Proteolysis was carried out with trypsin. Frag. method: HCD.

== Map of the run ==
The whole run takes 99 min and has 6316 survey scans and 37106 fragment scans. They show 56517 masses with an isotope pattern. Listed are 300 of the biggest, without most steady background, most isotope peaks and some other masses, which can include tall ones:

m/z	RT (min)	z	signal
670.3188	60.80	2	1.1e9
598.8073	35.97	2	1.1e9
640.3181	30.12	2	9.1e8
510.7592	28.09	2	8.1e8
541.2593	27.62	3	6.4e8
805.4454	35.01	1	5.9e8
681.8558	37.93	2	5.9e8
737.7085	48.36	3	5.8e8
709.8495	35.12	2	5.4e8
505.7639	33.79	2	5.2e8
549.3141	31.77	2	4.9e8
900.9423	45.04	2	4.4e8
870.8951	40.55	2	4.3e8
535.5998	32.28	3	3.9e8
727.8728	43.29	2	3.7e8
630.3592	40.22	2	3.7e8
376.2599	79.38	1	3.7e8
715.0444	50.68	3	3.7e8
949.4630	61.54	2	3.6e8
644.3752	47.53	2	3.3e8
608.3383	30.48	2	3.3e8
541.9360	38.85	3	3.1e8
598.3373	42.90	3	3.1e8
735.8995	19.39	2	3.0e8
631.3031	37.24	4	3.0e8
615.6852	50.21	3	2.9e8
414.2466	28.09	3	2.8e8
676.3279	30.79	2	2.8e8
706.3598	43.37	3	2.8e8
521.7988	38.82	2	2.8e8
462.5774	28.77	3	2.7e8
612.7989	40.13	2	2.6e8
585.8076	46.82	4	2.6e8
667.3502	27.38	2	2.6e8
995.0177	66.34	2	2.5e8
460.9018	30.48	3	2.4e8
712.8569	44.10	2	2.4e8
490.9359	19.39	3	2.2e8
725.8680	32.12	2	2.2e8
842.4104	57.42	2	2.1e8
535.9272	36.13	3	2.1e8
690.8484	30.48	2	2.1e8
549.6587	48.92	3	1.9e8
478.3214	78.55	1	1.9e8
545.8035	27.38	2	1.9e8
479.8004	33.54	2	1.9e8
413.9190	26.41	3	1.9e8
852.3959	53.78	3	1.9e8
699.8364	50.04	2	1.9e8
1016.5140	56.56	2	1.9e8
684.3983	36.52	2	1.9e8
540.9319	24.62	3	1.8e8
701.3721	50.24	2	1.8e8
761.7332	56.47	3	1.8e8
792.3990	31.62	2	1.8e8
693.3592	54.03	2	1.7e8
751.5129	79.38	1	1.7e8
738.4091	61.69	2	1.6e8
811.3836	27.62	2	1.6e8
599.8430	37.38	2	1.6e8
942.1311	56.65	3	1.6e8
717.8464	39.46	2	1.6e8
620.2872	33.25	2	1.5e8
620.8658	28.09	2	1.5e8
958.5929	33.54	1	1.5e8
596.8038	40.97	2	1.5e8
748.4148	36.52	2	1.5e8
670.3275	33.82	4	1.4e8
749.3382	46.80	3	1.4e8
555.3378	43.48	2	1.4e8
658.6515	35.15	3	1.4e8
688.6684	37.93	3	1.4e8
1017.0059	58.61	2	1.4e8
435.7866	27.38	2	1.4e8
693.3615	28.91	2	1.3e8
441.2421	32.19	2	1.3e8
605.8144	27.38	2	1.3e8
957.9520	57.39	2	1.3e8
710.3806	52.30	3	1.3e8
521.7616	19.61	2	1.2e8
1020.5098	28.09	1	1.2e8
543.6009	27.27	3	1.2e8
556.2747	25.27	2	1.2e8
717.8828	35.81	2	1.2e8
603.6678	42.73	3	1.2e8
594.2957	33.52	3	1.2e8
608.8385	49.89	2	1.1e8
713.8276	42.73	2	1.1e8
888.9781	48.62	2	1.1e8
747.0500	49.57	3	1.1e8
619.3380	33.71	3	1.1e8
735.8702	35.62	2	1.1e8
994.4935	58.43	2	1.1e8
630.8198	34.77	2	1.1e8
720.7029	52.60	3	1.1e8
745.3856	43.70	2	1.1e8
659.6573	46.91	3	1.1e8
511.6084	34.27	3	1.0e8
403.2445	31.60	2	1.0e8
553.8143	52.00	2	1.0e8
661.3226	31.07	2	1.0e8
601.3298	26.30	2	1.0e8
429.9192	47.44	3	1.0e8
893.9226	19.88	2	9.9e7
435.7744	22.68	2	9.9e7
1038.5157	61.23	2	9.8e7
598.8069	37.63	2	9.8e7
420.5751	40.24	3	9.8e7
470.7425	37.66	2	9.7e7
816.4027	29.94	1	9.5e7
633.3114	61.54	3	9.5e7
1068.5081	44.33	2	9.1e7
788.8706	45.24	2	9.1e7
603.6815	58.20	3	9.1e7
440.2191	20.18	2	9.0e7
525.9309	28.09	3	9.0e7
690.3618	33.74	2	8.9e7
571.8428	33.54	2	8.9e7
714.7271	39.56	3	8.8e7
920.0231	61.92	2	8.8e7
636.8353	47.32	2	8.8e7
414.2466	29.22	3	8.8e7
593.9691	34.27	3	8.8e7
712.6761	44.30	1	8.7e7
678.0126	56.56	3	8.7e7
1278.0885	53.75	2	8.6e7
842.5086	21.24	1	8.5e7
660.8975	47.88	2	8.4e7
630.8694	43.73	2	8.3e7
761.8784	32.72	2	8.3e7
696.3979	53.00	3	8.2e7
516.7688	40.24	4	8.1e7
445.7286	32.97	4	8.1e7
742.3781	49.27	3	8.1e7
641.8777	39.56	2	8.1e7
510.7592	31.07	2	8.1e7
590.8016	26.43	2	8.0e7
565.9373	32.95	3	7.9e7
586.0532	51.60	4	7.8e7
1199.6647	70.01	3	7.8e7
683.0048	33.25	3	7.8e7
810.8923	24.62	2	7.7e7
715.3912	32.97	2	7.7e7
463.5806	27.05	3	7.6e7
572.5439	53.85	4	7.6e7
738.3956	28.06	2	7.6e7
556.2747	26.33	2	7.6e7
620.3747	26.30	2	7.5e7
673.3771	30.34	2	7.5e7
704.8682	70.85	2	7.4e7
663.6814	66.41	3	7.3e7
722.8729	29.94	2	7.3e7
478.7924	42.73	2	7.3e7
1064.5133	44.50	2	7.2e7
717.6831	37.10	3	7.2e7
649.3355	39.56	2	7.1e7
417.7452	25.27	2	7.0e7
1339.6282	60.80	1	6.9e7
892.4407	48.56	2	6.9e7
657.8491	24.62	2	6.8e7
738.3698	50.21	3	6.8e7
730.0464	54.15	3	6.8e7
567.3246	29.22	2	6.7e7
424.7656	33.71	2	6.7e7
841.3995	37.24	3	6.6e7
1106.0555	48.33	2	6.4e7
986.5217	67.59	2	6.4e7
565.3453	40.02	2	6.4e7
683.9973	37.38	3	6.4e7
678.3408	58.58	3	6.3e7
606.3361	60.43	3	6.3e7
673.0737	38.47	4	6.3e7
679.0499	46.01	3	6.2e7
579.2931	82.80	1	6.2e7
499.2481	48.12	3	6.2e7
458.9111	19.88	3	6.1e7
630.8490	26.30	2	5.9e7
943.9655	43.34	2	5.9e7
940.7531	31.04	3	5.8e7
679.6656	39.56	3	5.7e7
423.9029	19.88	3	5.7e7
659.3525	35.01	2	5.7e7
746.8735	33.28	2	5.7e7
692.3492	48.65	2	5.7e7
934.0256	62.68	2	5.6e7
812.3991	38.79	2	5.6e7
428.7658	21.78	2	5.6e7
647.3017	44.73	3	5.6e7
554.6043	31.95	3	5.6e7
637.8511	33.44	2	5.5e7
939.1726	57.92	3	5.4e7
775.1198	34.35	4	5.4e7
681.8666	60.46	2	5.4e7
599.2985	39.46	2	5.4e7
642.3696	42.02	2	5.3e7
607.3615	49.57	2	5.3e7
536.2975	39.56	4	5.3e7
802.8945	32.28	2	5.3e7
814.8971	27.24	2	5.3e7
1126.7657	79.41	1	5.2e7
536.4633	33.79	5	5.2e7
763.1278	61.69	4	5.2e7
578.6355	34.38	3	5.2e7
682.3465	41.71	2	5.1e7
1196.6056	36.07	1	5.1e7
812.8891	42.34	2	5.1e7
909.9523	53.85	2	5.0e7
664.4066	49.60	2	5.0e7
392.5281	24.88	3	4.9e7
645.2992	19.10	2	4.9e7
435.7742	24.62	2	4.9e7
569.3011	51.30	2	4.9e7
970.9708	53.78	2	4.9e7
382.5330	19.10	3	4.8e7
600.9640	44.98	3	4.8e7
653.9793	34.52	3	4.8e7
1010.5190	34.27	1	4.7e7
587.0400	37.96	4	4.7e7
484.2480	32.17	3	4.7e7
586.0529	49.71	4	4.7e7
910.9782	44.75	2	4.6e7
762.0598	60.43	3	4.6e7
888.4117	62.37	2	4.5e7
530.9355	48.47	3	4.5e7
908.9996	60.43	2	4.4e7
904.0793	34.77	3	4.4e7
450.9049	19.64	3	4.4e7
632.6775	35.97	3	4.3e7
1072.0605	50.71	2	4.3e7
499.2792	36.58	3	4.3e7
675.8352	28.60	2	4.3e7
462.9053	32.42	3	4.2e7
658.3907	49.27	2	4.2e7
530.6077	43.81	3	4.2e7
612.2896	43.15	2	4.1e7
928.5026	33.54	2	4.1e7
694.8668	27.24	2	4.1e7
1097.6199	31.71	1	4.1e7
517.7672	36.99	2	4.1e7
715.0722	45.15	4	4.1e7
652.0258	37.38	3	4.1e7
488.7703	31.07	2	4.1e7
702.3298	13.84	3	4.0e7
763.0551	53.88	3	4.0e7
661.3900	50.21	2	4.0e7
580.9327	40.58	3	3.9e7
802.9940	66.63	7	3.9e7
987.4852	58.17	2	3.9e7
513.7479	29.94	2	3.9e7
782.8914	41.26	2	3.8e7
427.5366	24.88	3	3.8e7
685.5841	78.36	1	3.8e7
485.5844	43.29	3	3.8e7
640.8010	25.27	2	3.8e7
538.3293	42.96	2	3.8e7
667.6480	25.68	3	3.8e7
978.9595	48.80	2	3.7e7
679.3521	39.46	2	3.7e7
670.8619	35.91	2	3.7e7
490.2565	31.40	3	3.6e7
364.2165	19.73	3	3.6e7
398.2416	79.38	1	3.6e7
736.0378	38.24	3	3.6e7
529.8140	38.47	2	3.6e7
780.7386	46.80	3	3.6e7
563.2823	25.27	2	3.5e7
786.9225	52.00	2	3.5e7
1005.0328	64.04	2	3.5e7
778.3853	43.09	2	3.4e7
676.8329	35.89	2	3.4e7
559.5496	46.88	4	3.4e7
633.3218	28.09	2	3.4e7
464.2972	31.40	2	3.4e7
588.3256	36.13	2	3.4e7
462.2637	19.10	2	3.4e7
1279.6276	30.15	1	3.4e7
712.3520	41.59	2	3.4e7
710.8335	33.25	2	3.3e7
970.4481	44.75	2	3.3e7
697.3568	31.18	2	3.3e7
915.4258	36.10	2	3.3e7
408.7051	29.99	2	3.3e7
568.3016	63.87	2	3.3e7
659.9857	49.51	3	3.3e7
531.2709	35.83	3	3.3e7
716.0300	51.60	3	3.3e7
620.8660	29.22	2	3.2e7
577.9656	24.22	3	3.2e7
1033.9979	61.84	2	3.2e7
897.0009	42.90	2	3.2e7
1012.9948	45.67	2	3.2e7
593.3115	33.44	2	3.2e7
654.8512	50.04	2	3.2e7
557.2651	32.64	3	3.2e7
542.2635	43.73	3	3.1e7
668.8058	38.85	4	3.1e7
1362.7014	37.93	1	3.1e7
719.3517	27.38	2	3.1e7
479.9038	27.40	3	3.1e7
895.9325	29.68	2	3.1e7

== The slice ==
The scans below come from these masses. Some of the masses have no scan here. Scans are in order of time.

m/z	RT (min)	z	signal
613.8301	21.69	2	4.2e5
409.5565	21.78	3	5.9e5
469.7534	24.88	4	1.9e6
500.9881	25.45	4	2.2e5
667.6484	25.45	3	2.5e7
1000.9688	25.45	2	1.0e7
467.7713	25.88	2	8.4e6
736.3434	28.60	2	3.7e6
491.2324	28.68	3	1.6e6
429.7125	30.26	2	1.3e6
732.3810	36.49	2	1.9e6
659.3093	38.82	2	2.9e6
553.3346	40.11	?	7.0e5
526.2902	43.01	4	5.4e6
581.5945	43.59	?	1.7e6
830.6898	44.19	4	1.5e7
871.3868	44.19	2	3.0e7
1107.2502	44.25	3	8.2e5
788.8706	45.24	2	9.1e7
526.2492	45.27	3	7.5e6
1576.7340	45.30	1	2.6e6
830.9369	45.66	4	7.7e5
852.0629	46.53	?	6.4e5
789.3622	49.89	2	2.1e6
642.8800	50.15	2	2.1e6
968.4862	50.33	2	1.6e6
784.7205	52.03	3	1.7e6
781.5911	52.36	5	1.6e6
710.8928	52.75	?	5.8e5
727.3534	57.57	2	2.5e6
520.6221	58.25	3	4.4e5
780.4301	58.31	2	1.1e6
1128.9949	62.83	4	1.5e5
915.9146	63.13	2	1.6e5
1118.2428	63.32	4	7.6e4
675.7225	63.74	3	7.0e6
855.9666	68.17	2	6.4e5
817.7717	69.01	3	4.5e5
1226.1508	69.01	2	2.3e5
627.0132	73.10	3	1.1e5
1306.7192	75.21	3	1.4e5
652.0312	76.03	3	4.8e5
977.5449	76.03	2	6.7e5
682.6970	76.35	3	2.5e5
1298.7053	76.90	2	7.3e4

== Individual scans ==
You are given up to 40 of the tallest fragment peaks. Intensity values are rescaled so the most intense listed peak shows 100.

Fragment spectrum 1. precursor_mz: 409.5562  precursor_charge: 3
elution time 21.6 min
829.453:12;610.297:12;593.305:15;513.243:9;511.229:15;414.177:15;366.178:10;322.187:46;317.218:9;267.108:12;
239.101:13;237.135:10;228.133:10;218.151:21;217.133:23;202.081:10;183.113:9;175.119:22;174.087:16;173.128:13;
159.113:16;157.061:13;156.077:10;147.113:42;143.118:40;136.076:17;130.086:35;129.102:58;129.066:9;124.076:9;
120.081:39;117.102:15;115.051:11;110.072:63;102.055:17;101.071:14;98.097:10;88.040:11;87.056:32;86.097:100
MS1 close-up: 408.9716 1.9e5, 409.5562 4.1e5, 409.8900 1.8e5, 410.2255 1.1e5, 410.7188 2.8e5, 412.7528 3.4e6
Sequence: NSVPFEHVVAK (prob. 99%)
Labelled peaks:
  87.056 a1
  102.055 immonium E
  110.072 immonium H
  120.081 immonium F
  129.102 y1-18
  130.086 y1-17
  147.113 y1
  159.113 y3(2+)
  174.087 a2
  202.081 b2
  218.151 y2
  317.218 y3
  366.178 int(EHV)
  414.177 int(FEH)
  511.229 int(PFEH)
  513.243 int(FEHV)
  610.297 int(PFEHV)
  829.453 y7

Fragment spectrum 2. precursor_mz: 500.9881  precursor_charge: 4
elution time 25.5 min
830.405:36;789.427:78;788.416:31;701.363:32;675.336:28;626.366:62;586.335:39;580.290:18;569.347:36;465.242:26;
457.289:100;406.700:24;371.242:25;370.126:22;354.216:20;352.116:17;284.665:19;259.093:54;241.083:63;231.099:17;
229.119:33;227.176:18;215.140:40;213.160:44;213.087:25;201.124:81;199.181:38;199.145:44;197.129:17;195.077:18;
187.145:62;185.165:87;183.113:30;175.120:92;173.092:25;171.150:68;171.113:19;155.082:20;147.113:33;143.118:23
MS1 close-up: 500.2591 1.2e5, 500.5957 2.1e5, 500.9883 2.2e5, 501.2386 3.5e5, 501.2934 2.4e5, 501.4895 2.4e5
Sequence: VVEEEEEEVVEDEPGKR (prob. 90%)
Labelled peaks:
  171.150 a2
  175.120 y1
  199.145 b2
  284.665 y5-18(2+)
  406.700 y7-18(2+)
  457.289 y4
  465.242 y8(2+)
  586.335 y5
  701.363 y6
  830.405 y7

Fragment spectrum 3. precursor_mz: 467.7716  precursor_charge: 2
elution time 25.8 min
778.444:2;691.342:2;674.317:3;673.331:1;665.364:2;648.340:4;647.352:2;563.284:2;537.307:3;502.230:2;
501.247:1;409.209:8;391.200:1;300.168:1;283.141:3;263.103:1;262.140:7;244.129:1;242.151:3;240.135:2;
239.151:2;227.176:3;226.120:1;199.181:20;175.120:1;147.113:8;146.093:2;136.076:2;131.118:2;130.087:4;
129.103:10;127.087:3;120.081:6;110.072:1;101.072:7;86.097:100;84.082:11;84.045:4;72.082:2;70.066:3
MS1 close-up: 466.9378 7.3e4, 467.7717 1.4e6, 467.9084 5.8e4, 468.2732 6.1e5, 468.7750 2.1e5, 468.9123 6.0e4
Sequence: no confident match

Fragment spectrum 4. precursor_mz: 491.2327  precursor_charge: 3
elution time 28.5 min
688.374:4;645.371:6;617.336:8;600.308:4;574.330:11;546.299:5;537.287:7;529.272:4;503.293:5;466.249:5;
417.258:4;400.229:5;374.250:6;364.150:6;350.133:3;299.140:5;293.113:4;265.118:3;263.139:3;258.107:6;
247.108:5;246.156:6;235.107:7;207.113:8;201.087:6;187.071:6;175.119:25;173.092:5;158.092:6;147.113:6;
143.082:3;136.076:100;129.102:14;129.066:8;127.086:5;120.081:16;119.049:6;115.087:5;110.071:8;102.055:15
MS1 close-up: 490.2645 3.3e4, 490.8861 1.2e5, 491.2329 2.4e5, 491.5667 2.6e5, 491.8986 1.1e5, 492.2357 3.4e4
Sequence: AGEYAEYAAEK[Carbamyl]AR (prob. 90%)
Labelled peaks:
  102.055 immonium E
  115.087 int(AA-28)
  129.066 b2
  136.076 immonium Y
  143.082 int(AA)
  158.092 y1-17
  173.092 int(AE-28)
  175.119 y1
  187.071 int(GE)
  201.087 int(AE)
  207.113 int(YA-28)
  235.107 int(YA)
  246.156 y2
  258.107 b3
  265.118 int(EY-28)
  293.113 int(EY)
  350.133 int(GEY)
  364.150 int(EYA)
  400.229 y3-17
  417.258 y3
  529.272 y4-17
  546.299 y4
  600.308 y5-17
  617.336 y5
  688.374 y6

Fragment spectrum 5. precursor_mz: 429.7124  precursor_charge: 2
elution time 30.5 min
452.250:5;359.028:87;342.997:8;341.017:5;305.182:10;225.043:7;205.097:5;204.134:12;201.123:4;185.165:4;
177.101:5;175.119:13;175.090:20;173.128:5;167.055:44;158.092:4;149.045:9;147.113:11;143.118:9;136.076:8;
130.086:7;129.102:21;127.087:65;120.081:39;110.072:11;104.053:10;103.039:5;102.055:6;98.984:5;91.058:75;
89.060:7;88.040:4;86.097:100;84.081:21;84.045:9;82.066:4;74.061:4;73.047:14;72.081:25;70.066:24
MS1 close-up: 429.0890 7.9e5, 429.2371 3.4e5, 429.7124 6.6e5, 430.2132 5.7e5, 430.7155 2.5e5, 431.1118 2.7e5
Sequence: AMGFFTGK (prob. 98%)
Labelled peaks:
  74.061 immonium T
  84.081 immonium K-17
  104.053 immonium M
  120.081 immonium F
  129.102 y1-18
  130.086 y1-17
  147.113 y1
  175.090 a2
  204.134 y2
  305.182 y3
  452.250 y4

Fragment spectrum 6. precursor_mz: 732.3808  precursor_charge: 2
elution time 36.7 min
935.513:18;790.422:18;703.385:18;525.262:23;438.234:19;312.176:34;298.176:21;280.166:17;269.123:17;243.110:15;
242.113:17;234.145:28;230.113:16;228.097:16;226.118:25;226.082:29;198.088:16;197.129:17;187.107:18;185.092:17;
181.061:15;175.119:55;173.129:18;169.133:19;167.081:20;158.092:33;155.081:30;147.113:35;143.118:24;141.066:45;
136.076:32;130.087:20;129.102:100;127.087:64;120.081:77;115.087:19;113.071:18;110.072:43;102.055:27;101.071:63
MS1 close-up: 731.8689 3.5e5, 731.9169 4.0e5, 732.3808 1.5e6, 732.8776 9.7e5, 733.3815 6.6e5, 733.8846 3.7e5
Sequence: GTQNQPSLLSGFSK (prob. 80%)
Labelled peaks:
  101.071 immonium Q
  120.081 immonium F
  129.102 y1-18
  130.087 y1-17
  141.066 b2-18
  147.113 y1
  234.145 y2
  269.123 b3-18
  280.166 int(PSL-18)
  298.176 int(PSL)
  438.234 y4
  525.262 y5
  935.513 y9

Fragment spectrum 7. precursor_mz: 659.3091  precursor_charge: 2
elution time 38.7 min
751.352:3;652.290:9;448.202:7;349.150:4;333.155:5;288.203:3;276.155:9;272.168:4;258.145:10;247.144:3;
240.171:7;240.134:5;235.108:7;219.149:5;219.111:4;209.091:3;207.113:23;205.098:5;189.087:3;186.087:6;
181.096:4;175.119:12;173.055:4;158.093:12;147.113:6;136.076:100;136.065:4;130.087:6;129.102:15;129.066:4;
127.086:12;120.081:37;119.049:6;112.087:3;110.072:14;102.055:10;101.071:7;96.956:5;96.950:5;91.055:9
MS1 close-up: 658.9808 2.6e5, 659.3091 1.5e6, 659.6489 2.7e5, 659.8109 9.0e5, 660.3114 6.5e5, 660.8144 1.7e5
Sequence: YANAFVGFGDEK (prob. 99%)
Labelled peaks:
  102.055 immonium E
  120.081 immonium F
  129.102 y1-18
  130.087 y1-17
  136.076 immonium Y
  147.113 y1
  158.093 int(AN-28)
  173.055 int(GD)
  186.087 int(AN)
  205.098 int(GF)
  207.113 a2
  219.111 int(AF)
  219.149 int(FV-28)
  235.108 b2
  247.144 int(FV)
  258.145 y2-18
  276.155 y2
  333.155 int(NAF)
  349.150 b3
  448.202 y4
  652.290 y6
  751.352 y7

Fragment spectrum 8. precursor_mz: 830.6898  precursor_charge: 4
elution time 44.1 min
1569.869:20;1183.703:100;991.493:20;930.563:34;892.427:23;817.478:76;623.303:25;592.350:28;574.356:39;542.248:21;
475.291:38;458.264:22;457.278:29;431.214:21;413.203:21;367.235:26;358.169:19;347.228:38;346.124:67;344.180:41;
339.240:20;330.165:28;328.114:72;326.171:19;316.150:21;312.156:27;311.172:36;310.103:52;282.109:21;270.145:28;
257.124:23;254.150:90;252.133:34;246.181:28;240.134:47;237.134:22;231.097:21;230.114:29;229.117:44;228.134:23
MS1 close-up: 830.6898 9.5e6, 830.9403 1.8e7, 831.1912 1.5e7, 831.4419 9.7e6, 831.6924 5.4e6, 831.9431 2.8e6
Sequence: TIETDLSPTATQQQHVEEKPGVIGSVVQTVK (prob. 90%)
Labelled peaks:
  246.181 y2
  252.133 int(PTA-18)
  254.150 int(PGV)
  270.145 int(PTA)
  312.156 int(TDL-18)
  316.150 int(DLS)
  326.171 b3-18
  328.114 int(ETD-18)
  330.165 int(TDL)
  344.180 b3
  346.124 int(ETD)
  347.228 y3
  358.169 int(TQQ)
  367.235 int(PGVI)
  413.203 int(DLSP)
  457.278 y4-18
  458.264 y4-17
  475.291 y4
  542.248 b5-18
  574.356 y5
  592.350 y12(2+)
  817.478 y8
  930.563 y9
  1183.703 y12
  1569.869 y15

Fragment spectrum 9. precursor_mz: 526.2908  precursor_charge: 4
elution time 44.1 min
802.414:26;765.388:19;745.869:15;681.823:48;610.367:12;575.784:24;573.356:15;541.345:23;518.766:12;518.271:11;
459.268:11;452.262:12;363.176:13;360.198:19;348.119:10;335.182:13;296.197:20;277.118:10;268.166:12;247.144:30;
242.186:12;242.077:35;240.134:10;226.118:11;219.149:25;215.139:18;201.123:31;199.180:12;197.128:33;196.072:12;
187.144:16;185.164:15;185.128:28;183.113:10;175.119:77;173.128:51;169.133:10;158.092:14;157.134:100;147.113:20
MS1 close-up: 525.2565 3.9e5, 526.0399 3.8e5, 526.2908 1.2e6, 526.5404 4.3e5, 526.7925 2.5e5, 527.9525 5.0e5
Sequence: AILTVLKPDDRNSFNLER with an M+1 precursor (prob. 60%) / AILTVLKPN[Deamidated]DRNSFNIER with an M+1 precursor (prob. 25%)
Labelled peaks, taking the likeliest candidate:
  157.134 a2
  158.092 y1-17
  173.128 int(TV-28)
  175.119 y1
  183.113 int(TV-18)
  185.128 b2
  187.144 int(LT-28)
  197.128 int(LT-18)
  201.123 int(TV)
  215.139 int(LT)
  242.186 int(LK)
  518.271 y8(2+)
  575.784 y9(2+)
  681.823 y11(2+)
  745.869 y12(2+)
  765.388 y6
  802.414 y13(2+)

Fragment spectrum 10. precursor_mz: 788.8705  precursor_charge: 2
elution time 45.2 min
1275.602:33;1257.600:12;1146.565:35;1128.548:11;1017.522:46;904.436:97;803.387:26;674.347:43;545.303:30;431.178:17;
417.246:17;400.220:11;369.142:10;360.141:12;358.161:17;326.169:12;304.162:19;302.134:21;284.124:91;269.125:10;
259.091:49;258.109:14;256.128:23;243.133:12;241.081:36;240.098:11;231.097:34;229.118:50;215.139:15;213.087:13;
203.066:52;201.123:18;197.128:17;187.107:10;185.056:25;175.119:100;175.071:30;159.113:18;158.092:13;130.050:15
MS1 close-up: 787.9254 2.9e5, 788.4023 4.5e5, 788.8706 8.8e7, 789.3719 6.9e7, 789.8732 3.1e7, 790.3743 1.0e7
Sequence: DSVEEITEEQLER (prob. 99%)
Labelled peaks:
  158.092 y1-17
  159.113 int(SV-28)
  175.071 a2
  175.119 y1
  185.056 b2-18
  187.107 int(SV)
  197.128 int(IT-18)
  201.123 int(VE-28)
  203.066 b2
  213.087 int(TE-18)
  215.139 int(IT)
  229.118 int(VE)
  231.097 int(TE)
  240.098 int(EQ-18)
  241.081 int(EE-18)
  243.133 int(EI)
  258.109 int(EQ)
  259.091 int(EE)
  284.124 b3-18
  302.134 b3
  304.162 y2
  358.161 int(VEE)
  360.141 int(TEE)
  400.220 y3-17
  417.246 y3
  431.178 b4
  545.303 y4
  674.347 y5
  803.387 y6
  904.436 y7
  1017.522 y8
  1128.548 y9-18
  1146.565 y9
  1257.600 y10-18
  1275.602 y10

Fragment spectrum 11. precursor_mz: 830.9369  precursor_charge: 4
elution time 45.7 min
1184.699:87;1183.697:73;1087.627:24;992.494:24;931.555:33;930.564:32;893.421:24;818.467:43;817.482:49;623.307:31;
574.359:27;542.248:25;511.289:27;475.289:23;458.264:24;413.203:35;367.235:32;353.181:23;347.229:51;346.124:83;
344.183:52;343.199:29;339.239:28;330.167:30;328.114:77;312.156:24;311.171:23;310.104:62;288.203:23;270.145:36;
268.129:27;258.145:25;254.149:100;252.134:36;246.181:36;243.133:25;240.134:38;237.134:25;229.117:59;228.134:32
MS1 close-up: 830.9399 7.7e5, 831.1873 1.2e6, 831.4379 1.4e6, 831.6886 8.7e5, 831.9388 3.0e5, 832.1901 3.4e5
Sequence: TIETDLSPTATQ[Deamidated]QQHVEEKPGVIGSVVQTVK (prob. 20%) / TIETDLSPTATQQQ[Deamidated]HVEEKPGVIGSVVQTVK (prob. 20%) / TIETDLSPTATQQ[Deamidated]QHVEEKPGVIGSVVQTVK (prob. 20%) / TIETDLSPTATQQQHVEEKPGVIGSVVQTVK with an M+1 precursor (prob. 10%)
Labelled peaks, taking the likeliest candidate:
  240.134 int(IGS-18)
  246.181 y2
  252.134 int(PTA-18)
  254.149 int(PGV)
  258.145 int(IGS)
  270.145 int(PTA)
  312.156 int(TDL-18)
  328.114 int(ETD-18)
  330.167 int(TDL)
  343.199 int(GSVV)
  344.183 b3
  346.124 int(ETD)
  347.229 y3
  367.235 int(PGVI)
  413.203 int(DLSP)
  458.264 y4-17
  475.289 y4
  511.289 int(PGVIGS)
  542.248 b5-18
  574.359 y5
  817.482 y8
  930.564 y9
  1183.697 y12
  1184.699 y12 iso1

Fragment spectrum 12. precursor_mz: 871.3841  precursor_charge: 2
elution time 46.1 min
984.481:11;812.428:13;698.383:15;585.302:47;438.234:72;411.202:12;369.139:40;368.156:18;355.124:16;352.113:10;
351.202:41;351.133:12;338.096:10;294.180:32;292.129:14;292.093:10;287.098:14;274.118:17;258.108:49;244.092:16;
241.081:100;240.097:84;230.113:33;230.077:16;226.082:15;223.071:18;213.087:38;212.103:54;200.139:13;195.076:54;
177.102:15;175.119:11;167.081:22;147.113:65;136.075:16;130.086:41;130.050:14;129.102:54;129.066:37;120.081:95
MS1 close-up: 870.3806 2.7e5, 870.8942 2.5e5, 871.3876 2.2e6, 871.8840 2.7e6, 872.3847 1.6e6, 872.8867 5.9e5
Sequence: unknown

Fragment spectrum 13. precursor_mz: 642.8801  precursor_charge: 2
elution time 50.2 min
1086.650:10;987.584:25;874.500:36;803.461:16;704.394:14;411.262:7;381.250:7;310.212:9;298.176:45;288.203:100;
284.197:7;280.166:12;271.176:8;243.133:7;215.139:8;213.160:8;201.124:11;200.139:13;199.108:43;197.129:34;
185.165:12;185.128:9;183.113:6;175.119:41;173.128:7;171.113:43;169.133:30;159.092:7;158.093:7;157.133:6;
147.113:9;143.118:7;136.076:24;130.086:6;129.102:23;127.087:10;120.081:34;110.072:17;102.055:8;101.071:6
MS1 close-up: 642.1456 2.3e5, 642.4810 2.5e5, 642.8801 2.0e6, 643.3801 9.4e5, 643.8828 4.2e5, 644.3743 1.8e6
Sequence: TPVIAVSLTDIR (prob. 99%)
Labelled peaks:
  157.133 int(IA-28)
  158.093 y1-17
  169.133 int(PV-28)
  171.113 a2
  173.128 int(SL-28)
  175.119 y1
  183.113 int(SL-18)
  185.128 int(IA)
  185.165 int(VI-28)
  197.129 int(PV)
  199.108 b2
  201.124 int(SL)
  213.160 int(VI)
  215.139 int(LT)
  271.176 y2-17
  280.166 b3-18
  284.197 int(VIA)
  288.203 y2
  298.176 b3
  310.212 int(PVI)
  381.250 int(PVIA)
  411.262 b4
  704.394 y6
  803.461 y7
  874.500 y8
  987.584 y9
  1086.650 y10

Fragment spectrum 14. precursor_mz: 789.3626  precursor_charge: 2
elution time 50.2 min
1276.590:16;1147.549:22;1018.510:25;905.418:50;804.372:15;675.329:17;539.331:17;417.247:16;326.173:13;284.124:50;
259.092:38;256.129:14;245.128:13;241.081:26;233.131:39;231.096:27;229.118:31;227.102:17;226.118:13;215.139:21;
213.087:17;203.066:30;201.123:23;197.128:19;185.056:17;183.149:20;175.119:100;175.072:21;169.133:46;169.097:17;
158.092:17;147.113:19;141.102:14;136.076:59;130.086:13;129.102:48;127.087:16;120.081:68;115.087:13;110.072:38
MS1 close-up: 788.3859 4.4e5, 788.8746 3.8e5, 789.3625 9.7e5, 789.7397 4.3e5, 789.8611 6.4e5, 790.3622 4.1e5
Against scan 10, the neutral mass is about 0.98 Da heavier. Recurring here: that scan's b2, y1 and y3. Moved by the same mass: scan 10's y5 to 675.329, y6 to 804.372, y7 to 905.418, y8 to 1018.510, y9 to 1147.549.
Sequence: DSVEEITEEQ[Deamidated]LER (prob. 98%)
Labelled peaks:
  158.092 y1-17
  175.072 a2
  175.119 y1
  185.056 b2-18
  203.066 b2
  284.124 b3-18
  417.247 y3
  675.329 y5
  804.372 y6
  905.418 y7
  1018.510 y8
  1147.549 y9
  1276.590 y10

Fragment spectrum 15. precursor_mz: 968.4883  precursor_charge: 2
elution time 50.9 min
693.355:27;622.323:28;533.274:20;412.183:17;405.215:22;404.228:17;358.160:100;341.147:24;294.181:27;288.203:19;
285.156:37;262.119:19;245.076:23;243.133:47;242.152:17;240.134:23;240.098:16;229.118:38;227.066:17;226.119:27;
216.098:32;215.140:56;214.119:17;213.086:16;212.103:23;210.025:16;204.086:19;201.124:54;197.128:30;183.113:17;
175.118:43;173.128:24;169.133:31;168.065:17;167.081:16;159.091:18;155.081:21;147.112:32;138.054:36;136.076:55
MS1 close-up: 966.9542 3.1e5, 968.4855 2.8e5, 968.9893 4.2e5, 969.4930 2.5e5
Sequence: IEDLSSQLQTQAAEQFK (prob. 70%)
Labelled peaks:
  147.112 y1
  215.140 a2
  243.133 b2
  294.181 y2
  358.160 b3
  404.228 y3-18
  405.215 y3-17
  533.274 y4-18
  622.323 y5
  693.355 y6

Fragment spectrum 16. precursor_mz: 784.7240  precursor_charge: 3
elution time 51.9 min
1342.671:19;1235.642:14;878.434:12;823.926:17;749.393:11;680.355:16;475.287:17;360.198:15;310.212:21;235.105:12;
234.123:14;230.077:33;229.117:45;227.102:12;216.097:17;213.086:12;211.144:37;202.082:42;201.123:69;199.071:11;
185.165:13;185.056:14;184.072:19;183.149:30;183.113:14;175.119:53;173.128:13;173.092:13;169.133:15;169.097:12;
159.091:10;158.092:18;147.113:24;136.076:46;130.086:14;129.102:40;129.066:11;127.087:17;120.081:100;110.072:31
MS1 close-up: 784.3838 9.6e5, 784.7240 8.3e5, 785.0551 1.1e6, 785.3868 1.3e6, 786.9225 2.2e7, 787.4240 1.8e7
Sequence: VEESNFSTVPLRDEFLENAR (prob. 90%)
Labelled peaks:
  120.081 immonium F
  158.092 y1-17
  175.119 y1
  201.123 a2
  229.117 b2
  310.212 int(VPL)
  360.198 y3
  680.355 b12(2+)
  749.393 y6
  823.926 y14(2+)
  878.434 y7
  1342.671 b12-17

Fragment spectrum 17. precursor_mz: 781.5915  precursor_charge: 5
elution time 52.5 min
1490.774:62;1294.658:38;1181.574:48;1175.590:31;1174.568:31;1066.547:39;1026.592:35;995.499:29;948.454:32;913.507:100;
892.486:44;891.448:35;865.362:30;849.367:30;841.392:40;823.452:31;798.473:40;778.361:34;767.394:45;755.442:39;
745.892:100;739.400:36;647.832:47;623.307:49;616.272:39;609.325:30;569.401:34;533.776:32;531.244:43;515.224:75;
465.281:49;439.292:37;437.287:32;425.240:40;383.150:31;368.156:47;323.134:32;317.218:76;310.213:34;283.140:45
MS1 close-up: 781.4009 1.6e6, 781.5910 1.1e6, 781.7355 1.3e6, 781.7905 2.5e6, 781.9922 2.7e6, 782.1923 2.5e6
Sequence: EAANFTSQVIIMNHPGQIGNGYAPVLDC[Propionamide]HTSHIAVK (prob. 40%)
Labelled peaks:
  283.140 int(PGQ)
  310.213 int(PVL)
  317.218 y3
  368.156 b4-18
  383.150 int(MNH)
  425.240 int(PVLD)
  515.224 b5-18
  533.776 y9(2+)
  616.272 b6-18
  647.832 y11(2+)
  745.892 y13(2+)
  755.442 y7
  849.367 b8
  891.448 y16(2+)
  1066.547 y9
  1181.574 y10
  1294.658 y11
  1490.774 y13

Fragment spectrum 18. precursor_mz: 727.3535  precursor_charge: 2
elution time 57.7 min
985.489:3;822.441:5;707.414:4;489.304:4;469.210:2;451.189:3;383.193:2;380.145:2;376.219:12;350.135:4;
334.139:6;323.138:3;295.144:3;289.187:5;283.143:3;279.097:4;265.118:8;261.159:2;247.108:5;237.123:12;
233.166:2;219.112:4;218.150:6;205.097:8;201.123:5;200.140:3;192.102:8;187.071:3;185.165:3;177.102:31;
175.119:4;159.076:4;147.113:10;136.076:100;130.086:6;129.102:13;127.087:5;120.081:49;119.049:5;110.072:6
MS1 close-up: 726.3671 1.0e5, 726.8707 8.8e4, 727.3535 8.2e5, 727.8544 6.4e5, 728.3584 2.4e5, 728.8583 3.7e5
Sequence: GFYTYDAFLSAAK (prob. 99%)
Labelled peaks:
  120.081 immonium F
  129.102 y1-18
  130.086 y1-17
  136.076 immonium Y
  147.113 y1
  159.076 int(SA)
  177.102 a2
  187.071 int(DA)
  200.140 y2-18
  201.123 y2-17
  205.097 b2
  218.150 y2
  219.112 int(AF)
  233.166 int(FL-28)
  237.123 int(YT-28)
  247.108 int(YT-18)
  261.159 int(FL)
  265.118 int(YT)
  279.097 int(YD)
  289.187 y3
  334.139 int(DAF)
  350.135 int(YDA)
  376.219 y4
  380.145 int(TYD)
  469.210 b4
  489.304 y5
  707.414 y7
  822.441 y8
  985.489 y9

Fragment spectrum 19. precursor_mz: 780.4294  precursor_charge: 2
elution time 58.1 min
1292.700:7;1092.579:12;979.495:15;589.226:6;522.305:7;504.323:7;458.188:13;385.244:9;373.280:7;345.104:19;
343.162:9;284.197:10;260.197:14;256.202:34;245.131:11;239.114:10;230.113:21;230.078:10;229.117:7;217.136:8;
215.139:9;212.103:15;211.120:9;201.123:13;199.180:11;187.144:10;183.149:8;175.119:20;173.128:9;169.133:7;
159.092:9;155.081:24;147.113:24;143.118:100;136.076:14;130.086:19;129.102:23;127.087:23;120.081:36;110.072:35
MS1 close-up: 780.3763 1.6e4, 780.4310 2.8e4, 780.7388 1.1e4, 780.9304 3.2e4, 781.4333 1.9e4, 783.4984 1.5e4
Sequence: GPLSLLAQSQNLYR (prob. 90%)
Labelled peaks:
  127.087 a2
  136.076 immonium Y
  155.081 b2
  175.119 y1
  979.495 y8
  1092.579 y9
  1292.700 y11

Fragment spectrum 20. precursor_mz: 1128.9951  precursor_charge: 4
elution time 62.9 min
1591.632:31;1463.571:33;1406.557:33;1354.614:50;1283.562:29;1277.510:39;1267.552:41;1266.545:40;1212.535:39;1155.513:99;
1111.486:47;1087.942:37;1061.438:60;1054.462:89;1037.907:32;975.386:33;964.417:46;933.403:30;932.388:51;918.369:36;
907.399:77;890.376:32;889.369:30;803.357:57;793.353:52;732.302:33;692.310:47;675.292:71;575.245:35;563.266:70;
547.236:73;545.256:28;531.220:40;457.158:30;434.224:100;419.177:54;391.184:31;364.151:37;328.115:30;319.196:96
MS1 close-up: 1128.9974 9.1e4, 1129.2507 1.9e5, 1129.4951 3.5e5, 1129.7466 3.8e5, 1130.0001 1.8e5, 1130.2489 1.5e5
Sequence: SGHHQQQEESEE[Carbamidomethyl]QNEGNSVLSGFSSEFLAQTFNTEEDTAK (prob. 25%) / SGHHQQQEESE[Carbamidomethyl]EQNEGNSVLSGFSSEFLAQTFNTEEDTAK (prob. 5%)
Labelled peaks, taking the likeliest candidate:
  319.196 y3
  364.151 int(SEF)
  391.184 a4
  419.177 b4
  434.224 y4
  531.220 b9(2+)
  545.256 y5-18
  547.236 b5
  563.266 y5
  675.292 b6
  692.310 y6
  793.353 y7
  803.357 b7
  890.376 y8-17
  907.399 y8
  932.388 b8
  1037.907 b18-18(2+)
  1054.462 y9
  1061.438 b9
  1087.942 b19-17(2+)
  1155.513 y10
  1266.545 y11-17
  1267.552 y11-17 iso1
  1277.510 b11
  1283.562 y11
  1354.614 y12
  1463.571 b12
  1591.632 b13

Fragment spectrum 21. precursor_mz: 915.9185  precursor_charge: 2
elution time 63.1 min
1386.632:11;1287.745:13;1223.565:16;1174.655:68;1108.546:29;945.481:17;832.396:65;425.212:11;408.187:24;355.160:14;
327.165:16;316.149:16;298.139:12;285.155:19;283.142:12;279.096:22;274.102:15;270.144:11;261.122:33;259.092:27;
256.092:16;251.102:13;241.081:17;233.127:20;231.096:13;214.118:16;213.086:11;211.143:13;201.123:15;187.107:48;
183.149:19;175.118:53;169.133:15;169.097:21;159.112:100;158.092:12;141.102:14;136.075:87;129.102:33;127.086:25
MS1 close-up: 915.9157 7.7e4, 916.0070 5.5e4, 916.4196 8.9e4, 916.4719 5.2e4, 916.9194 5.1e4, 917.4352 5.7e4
Sequence: SVEEYDYLPYFYSR (prob. 99%)
Labelled peaks:
  136.075 immonium Y
  158.092 y1-17
  159.112 a2
  169.097 b2-18
  175.118 y1
  183.149 int(LP-28)
  187.107 b2
  211.143 int(LP)
  231.096 int(EE-28)
  233.127 int(PY-28)
  241.081 int(EE-18)
  251.102 int(YS)
  259.092 int(EE)
  261.122 int(PY)
  279.096 int(YD)
  298.139 b3-18
  316.149 b3
  408.187 y3-17
  425.212 y3
  832.396 y6
  945.481 y7
  1108.546 y8
  1223.565 y9
  1386.632 y10

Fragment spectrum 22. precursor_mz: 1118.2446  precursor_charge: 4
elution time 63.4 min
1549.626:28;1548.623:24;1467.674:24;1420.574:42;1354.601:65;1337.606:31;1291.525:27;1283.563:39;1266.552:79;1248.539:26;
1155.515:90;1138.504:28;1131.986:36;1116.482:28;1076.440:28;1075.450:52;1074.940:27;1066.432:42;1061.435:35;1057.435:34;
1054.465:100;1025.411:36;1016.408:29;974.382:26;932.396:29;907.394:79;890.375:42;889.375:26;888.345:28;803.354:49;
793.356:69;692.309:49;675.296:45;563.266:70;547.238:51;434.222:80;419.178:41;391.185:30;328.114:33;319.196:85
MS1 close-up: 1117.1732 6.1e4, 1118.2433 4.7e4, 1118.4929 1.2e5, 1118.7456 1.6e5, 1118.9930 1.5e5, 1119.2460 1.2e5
Sequence: SGHHQQQEE[Methyl]SEEQNEGNSVLSGFSSEFLAQTFNTEEDTAK (prob. 40%) / SGHHQQQEESE[Methyl]EQNEGNSVLSGFSSEFLAQTFNTEEDTAK (prob. 30%) / SGHHQQQE[Methyl]ESEEQNEGNSVLSGFSSEFLAQTFNTEEDTAK (prob. 5%) / SGHHQQQEESEE[Methyl]QNEGNSVLSGFSSEFLAQTFNTEEDTAK (prob. 5%)
Labelled peaks, taking the likeliest candidate:
  319.196 y3
  391.185 a4
  419.178 b4
  434.222 y4
  547.238 b5
  563.266 y5
  675.296 b6
  692.309 y6
  793.356 y7
  803.354 b7
  889.375 y8-18
  890.375 y8-17
  907.394 y8
  932.396 b8
  1016.408 b18-18(2+)
  1025.411 b18(2+)
  1054.465 y9
  1057.435 b9-18
  1066.432 b19-17(2+)
  1074.940 b19(2+)
  1075.450 b9
  1155.515 y10
  1266.552 y11-17
  1283.563 y11
  1291.525 b11
  1354.601 y12
  1420.574 b12
  1467.674 y13
  1548.623 b13
  1549.626 b13 iso1

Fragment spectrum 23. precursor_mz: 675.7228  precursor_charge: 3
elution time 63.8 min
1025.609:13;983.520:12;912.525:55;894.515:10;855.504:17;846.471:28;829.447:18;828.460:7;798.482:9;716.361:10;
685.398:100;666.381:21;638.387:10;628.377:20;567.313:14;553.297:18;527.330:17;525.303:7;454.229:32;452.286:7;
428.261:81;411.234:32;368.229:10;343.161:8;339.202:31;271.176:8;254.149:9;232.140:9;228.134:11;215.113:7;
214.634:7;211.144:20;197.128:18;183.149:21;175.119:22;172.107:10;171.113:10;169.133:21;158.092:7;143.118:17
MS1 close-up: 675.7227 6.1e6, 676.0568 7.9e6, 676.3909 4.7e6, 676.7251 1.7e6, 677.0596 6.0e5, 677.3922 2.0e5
Sequence: unassigned

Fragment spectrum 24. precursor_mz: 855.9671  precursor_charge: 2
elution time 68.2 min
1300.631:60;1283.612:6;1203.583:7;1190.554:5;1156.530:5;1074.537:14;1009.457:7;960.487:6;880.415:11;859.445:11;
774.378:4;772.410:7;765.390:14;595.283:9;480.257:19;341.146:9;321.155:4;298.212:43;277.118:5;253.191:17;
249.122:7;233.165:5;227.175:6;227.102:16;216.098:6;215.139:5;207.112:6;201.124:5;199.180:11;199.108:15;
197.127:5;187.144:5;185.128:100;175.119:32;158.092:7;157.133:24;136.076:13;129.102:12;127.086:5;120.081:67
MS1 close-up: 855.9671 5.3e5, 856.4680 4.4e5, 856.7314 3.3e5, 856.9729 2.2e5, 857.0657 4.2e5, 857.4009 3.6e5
Sequence: LALLPENTSGFFFVR (prob. 99%)
Labelled peaks:
  120.081 immonium F
  157.133 a2
  158.092 y1-17
  175.119 y1
  185.128 b2
  199.108 int(PE-28)
  199.180 int(LL-28)
  216.098 int(NT)
  227.102 int(PE)
  227.175 int(LL)
  298.212 b3
  341.146 int(PEN)
  772.410 y6
  859.445 y7
  960.487 y8
  1074.537 y9
  1203.583 y10
  1283.612 y11-17
  1300.631 y11

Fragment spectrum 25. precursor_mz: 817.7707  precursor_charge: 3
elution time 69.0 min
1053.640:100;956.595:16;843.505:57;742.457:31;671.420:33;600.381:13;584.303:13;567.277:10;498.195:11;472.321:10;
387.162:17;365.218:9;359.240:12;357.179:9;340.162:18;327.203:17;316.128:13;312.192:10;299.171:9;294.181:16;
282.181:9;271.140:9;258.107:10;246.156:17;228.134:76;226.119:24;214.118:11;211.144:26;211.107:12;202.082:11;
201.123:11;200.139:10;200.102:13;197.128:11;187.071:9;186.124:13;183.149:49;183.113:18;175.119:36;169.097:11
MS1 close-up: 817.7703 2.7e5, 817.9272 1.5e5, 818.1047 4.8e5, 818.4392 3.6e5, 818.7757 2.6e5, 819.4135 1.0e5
Sequence: LNVADAIWEGGSNAPLTAAQILAR (prob. 99%)
Labelled peaks:
  169.097 int(AP)
  175.119 y1
  183.149 int(PL-28)
  186.124 int(NV-28)
  187.071 int(AD)
  200.102 int(AQ)
  200.139 a2
  202.082 int(SN)
  211.107 b2-17
  211.144 int(PL)
  214.118 int(NV)
  228.134 b2
  246.156 y2
  258.107 int(ADA)
  271.140 int(AAQ)
  282.181 int(APL)
  294.181 int(PLT-18)
  312.192 int(PLT)
  316.128 int(WE)
  327.203 b3
  357.179 int(VADA)
  359.240 y3
  472.321 y4
  567.277 b6-17
  584.303 b6
  600.381 y5
  671.420 y6
  742.457 y7
  843.505 y8
  956.595 y9
  1053.640 y10

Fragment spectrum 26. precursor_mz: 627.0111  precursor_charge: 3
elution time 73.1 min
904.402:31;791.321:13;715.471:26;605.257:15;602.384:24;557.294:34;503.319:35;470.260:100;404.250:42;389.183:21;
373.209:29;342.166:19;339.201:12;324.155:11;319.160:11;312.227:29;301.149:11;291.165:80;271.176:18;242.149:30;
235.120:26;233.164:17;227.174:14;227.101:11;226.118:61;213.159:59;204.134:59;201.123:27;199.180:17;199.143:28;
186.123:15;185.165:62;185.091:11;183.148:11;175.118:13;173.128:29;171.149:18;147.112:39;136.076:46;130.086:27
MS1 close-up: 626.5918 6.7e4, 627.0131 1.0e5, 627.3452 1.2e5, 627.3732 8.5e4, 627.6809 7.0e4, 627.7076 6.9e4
Sequence: LPQYTDADFILVVLSGK (prob. 99%)
Labelled peaks:
  130.086 y1-17
  136.076 immonium Y
  147.112 y1
  183.148 a2
  186.123 y2-18
  204.134 y2
  291.165 y3
  312.227 int(LVV)
  339.201 b3
  389.183 int(PQY)
  404.250 y4
  503.319 y5
  602.384 y6
  605.257 int(PQYTD)
  715.471 y7
  904.402 b8

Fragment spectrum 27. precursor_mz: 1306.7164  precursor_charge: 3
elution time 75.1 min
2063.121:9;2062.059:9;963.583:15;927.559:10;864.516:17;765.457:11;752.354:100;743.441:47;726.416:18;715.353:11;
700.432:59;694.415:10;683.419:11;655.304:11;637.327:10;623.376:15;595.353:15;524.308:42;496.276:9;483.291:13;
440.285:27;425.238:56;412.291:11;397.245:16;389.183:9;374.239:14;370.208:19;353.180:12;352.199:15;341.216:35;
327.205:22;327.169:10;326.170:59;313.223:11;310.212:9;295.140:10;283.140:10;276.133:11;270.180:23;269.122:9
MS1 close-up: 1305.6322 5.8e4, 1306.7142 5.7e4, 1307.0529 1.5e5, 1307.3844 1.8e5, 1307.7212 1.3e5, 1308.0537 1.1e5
Sequence: unknown

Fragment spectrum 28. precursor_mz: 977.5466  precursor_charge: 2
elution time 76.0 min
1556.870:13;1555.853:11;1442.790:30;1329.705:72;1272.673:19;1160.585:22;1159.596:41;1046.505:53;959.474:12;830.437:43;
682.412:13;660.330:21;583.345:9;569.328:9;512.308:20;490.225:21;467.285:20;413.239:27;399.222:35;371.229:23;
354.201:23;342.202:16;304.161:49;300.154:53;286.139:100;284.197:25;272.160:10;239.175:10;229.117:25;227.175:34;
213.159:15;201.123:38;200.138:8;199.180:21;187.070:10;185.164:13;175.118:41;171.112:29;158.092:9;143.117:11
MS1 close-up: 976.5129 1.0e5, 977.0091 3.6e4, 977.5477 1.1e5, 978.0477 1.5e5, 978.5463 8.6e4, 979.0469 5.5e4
Sequence: VADILLGLLSEGLGLGEER (prob. 99%)
Labelled peaks:
  143.117 a2
  158.092 y1-17
  171.112 b2
  175.118 y1
  187.070 int(AD)
  199.180 int(IL-28)
  201.123 int(LS)
  227.175 int(IL)
  229.117 int(DI)
  284.197 int(LLG)
  286.139 b3
  300.154 int(ADI)
  304.161 y2
  342.202 int(DIL)
  371.229 a4
  399.222 b4
  413.239 int(ADIL)
  490.225 y4
  512.308 b5
  660.330 y6
  682.412 b7
  830.437 y8
  959.474 y9
  1046.505 y10
  1159.596 y11
  1272.673 y12
  1329.705 y13
  1442.790 y14
  1555.853 y15
  1556.870 y15 iso1

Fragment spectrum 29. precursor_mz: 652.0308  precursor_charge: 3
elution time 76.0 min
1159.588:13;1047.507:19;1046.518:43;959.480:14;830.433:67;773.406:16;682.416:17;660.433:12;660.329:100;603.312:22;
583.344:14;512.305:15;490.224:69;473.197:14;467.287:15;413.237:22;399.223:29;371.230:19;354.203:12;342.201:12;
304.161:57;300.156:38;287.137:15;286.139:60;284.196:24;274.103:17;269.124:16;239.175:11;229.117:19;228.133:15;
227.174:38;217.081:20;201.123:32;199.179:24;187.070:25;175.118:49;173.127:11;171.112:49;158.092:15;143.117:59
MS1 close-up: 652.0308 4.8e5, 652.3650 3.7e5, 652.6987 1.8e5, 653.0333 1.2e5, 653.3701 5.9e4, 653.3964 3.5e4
The same neutral mass as scan 28, at another charge and at about the same time. The peaks in common include scan 28's y1, y2, y4, y6, y8, y9, y10 and y11.
Sequence: VADILLGLLSEGLGLGEER (prob. 99%)
Labelled peaks:
  143.117 a2
  158.092 y1-17
  171.112 b2
  173.127 int(LS-28)
  175.118 y1
  187.070 int(AD)
  199.179 int(IL-28)
  201.123 int(LS)
  217.081 int(SE)
  227.174 int(IL)
  228.133 int(GLG)
  229.117 int(DI)
  274.103 int(SEG)
  284.196 int(LLG)
  286.139 b3
  287.137 y2-17
  300.156 int(ADI)
  304.161 y2
  342.201 int(DIL)
  371.230 a4
  399.223 b4
  413.237 int(ADIL)
  473.197 y4-17
  490.224 y4
  512.305 b5
  603.312 y5
  660.329 y6
  682.416 b7
  773.406 y7
  830.433 y8
  959.480 y9
  1046.518 y10
  1159.588 y11

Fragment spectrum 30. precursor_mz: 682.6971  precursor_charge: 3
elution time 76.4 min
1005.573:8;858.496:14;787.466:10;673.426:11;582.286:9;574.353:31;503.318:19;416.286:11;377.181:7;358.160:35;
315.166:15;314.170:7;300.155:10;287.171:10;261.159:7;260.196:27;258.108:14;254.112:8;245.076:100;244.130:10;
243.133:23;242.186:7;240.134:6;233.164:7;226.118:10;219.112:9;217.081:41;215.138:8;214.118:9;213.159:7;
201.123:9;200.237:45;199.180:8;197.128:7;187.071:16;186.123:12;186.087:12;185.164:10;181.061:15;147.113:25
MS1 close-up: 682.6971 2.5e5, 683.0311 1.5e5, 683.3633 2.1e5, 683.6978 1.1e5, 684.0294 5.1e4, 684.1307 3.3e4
Sequence: DELLEAAGELFANVASGVLK (prob. 99%)
Labelled peaks:
  147.113 y1
  185.164 int(VL-28)
  186.087 int(AN)
  186.123 int(NV-28)
  187.071 int(GE)
  213.159 int(VL)
  214.118 int(NV)
  215.138 int(EL-28)
  217.081 a2
  219.112 int(FA)
  226.118 int(SGV-18)
  233.164 int(LF-28)
  242.186 y2-18
  243.133 int(EL)
  244.130 int(SGV)
  245.076 b2
  258.108 int(AGE)
  260.196 y2
  261.159 int(LF)
  300.155 int(GEL)
  314.170 int(LEA)
  315.166 int(VASG)
  358.160 b3
  416.286 y4
  503.318 y5
  574.353 y6
  673.426 y7
  787.466 y8
  858.496 y9
  1005.573 y10

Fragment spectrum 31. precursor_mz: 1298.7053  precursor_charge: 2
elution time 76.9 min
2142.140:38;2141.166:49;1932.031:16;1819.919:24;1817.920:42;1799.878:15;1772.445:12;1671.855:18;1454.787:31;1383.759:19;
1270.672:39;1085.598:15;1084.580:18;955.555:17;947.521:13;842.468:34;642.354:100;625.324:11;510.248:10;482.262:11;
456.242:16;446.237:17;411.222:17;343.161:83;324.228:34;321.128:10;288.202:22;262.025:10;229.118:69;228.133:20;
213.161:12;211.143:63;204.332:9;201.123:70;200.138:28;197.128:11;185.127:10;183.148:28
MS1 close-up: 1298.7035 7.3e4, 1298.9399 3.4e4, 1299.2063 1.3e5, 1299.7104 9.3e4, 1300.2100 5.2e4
Sequence: DLNLPLIFTDALWELSLPVGVDR (prob. 99%)
Labelled peaks:
  183.148 int(LP-28)
  185.127 int(AL)
  197.128 int(PV)
  200.138 int(LN-28)
  201.123 a2
  211.143 int(LP)
  228.133 int(LN)
  229.118 b2
  324.228 int(LPL)
  343.161 b3
  446.237 y4
  456.242 b4
  625.324 y6-17
  642.354 y6
  842.468 y8
  955.555 y9
  1084.580 y10
  1270.672 y11
  1383.759 y12
  1454.787 y13
  1817.920 y16
  2141.166 y19

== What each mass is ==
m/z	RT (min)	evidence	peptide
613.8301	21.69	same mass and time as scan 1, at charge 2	NSVPFEHVVAK
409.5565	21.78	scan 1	NSVPFEHVVAK
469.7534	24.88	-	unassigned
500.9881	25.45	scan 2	VVEEEEEEVVEDEPGKR
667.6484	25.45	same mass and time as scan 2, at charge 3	VVEEEEEEVVEDEPGKR
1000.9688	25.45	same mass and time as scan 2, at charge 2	VVEEEEEEVVEDEPGKR
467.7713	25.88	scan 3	unassigned
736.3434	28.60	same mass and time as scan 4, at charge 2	AGEYAEYAAEK[Carbamyl]AR
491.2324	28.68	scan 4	AGEYAEYAAEK[Carbamyl]AR
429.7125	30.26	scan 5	AMGFFTGK
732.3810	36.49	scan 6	GTQNQPSLLSGFSK (uncertain)
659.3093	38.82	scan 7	YANAFVGFGDEK
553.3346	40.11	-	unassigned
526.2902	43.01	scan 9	AILTVLKPDDRNSFNLER with an M+1 precursor (uncertain)
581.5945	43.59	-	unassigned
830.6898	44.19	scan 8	TIETDLSPTATQQQHVEEKPGVIGSVVQTVK
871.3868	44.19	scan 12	unassigned
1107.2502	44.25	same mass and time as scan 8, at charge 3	TIETDLSPTATQQQHVEEKPGVIGSVVQTVK
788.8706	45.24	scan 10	DSVEEITEEQLER
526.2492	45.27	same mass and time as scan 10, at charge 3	DSVEEITEEQLER
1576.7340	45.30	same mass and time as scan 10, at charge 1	DSVEEITEEQLER
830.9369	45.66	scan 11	TIETDLSPTATQ[Deamidated]QQHVEEKPGVIGSVVQTVK (only a guess)
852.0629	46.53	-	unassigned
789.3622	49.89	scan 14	DSVEEITEEQ[Deamidated]LER
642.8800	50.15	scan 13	TPVIAVSLTDIR
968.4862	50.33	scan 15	IEDLSSQLQTQAAEQFK (uncertain)
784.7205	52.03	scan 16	VEESNFSTVPLRDEFLENAR
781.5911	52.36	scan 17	EAANFTSQVIIMNHPGQIGNGYAPVLDC[Propionamide]HTSHIAVK (only a guess)
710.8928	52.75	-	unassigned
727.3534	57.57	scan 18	GFYTYDAFLSAAK
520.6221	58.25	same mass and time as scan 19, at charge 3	GPLSLLAQSQNLYR
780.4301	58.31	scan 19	GPLSLLAQSQNLYR
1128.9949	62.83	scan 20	SGHHQQQEESEE[Carbamidomethyl]QNEGNSVLSGFSSEFLAQTFNTEEDTAK (only a guess)
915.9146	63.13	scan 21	SVEEYDYLPYFYSR
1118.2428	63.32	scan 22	SGHHQQQEE[Methyl]SEEQNEGNSVLSGFSSEFLAQTFNTEEDTAK (site uncertain)
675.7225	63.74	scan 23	unassigned
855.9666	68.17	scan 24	LALLPENTSGFFFVR
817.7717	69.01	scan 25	LNVADAIWEGGSNAPLTAAQILAR
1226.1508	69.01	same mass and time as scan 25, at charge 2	LNVADAIWEGGSNAPLTAAQILAR
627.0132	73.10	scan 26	LPQYTDADFILVVLSGK
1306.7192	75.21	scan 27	unassigned
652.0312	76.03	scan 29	VADILLGLLSEGLGLGEER
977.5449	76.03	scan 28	VADILLGLLSEGLGLGEER
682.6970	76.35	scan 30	DELLEAAGELFANVASGVLK
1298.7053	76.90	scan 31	DLNLPLIFTDALWELSLPVGVDR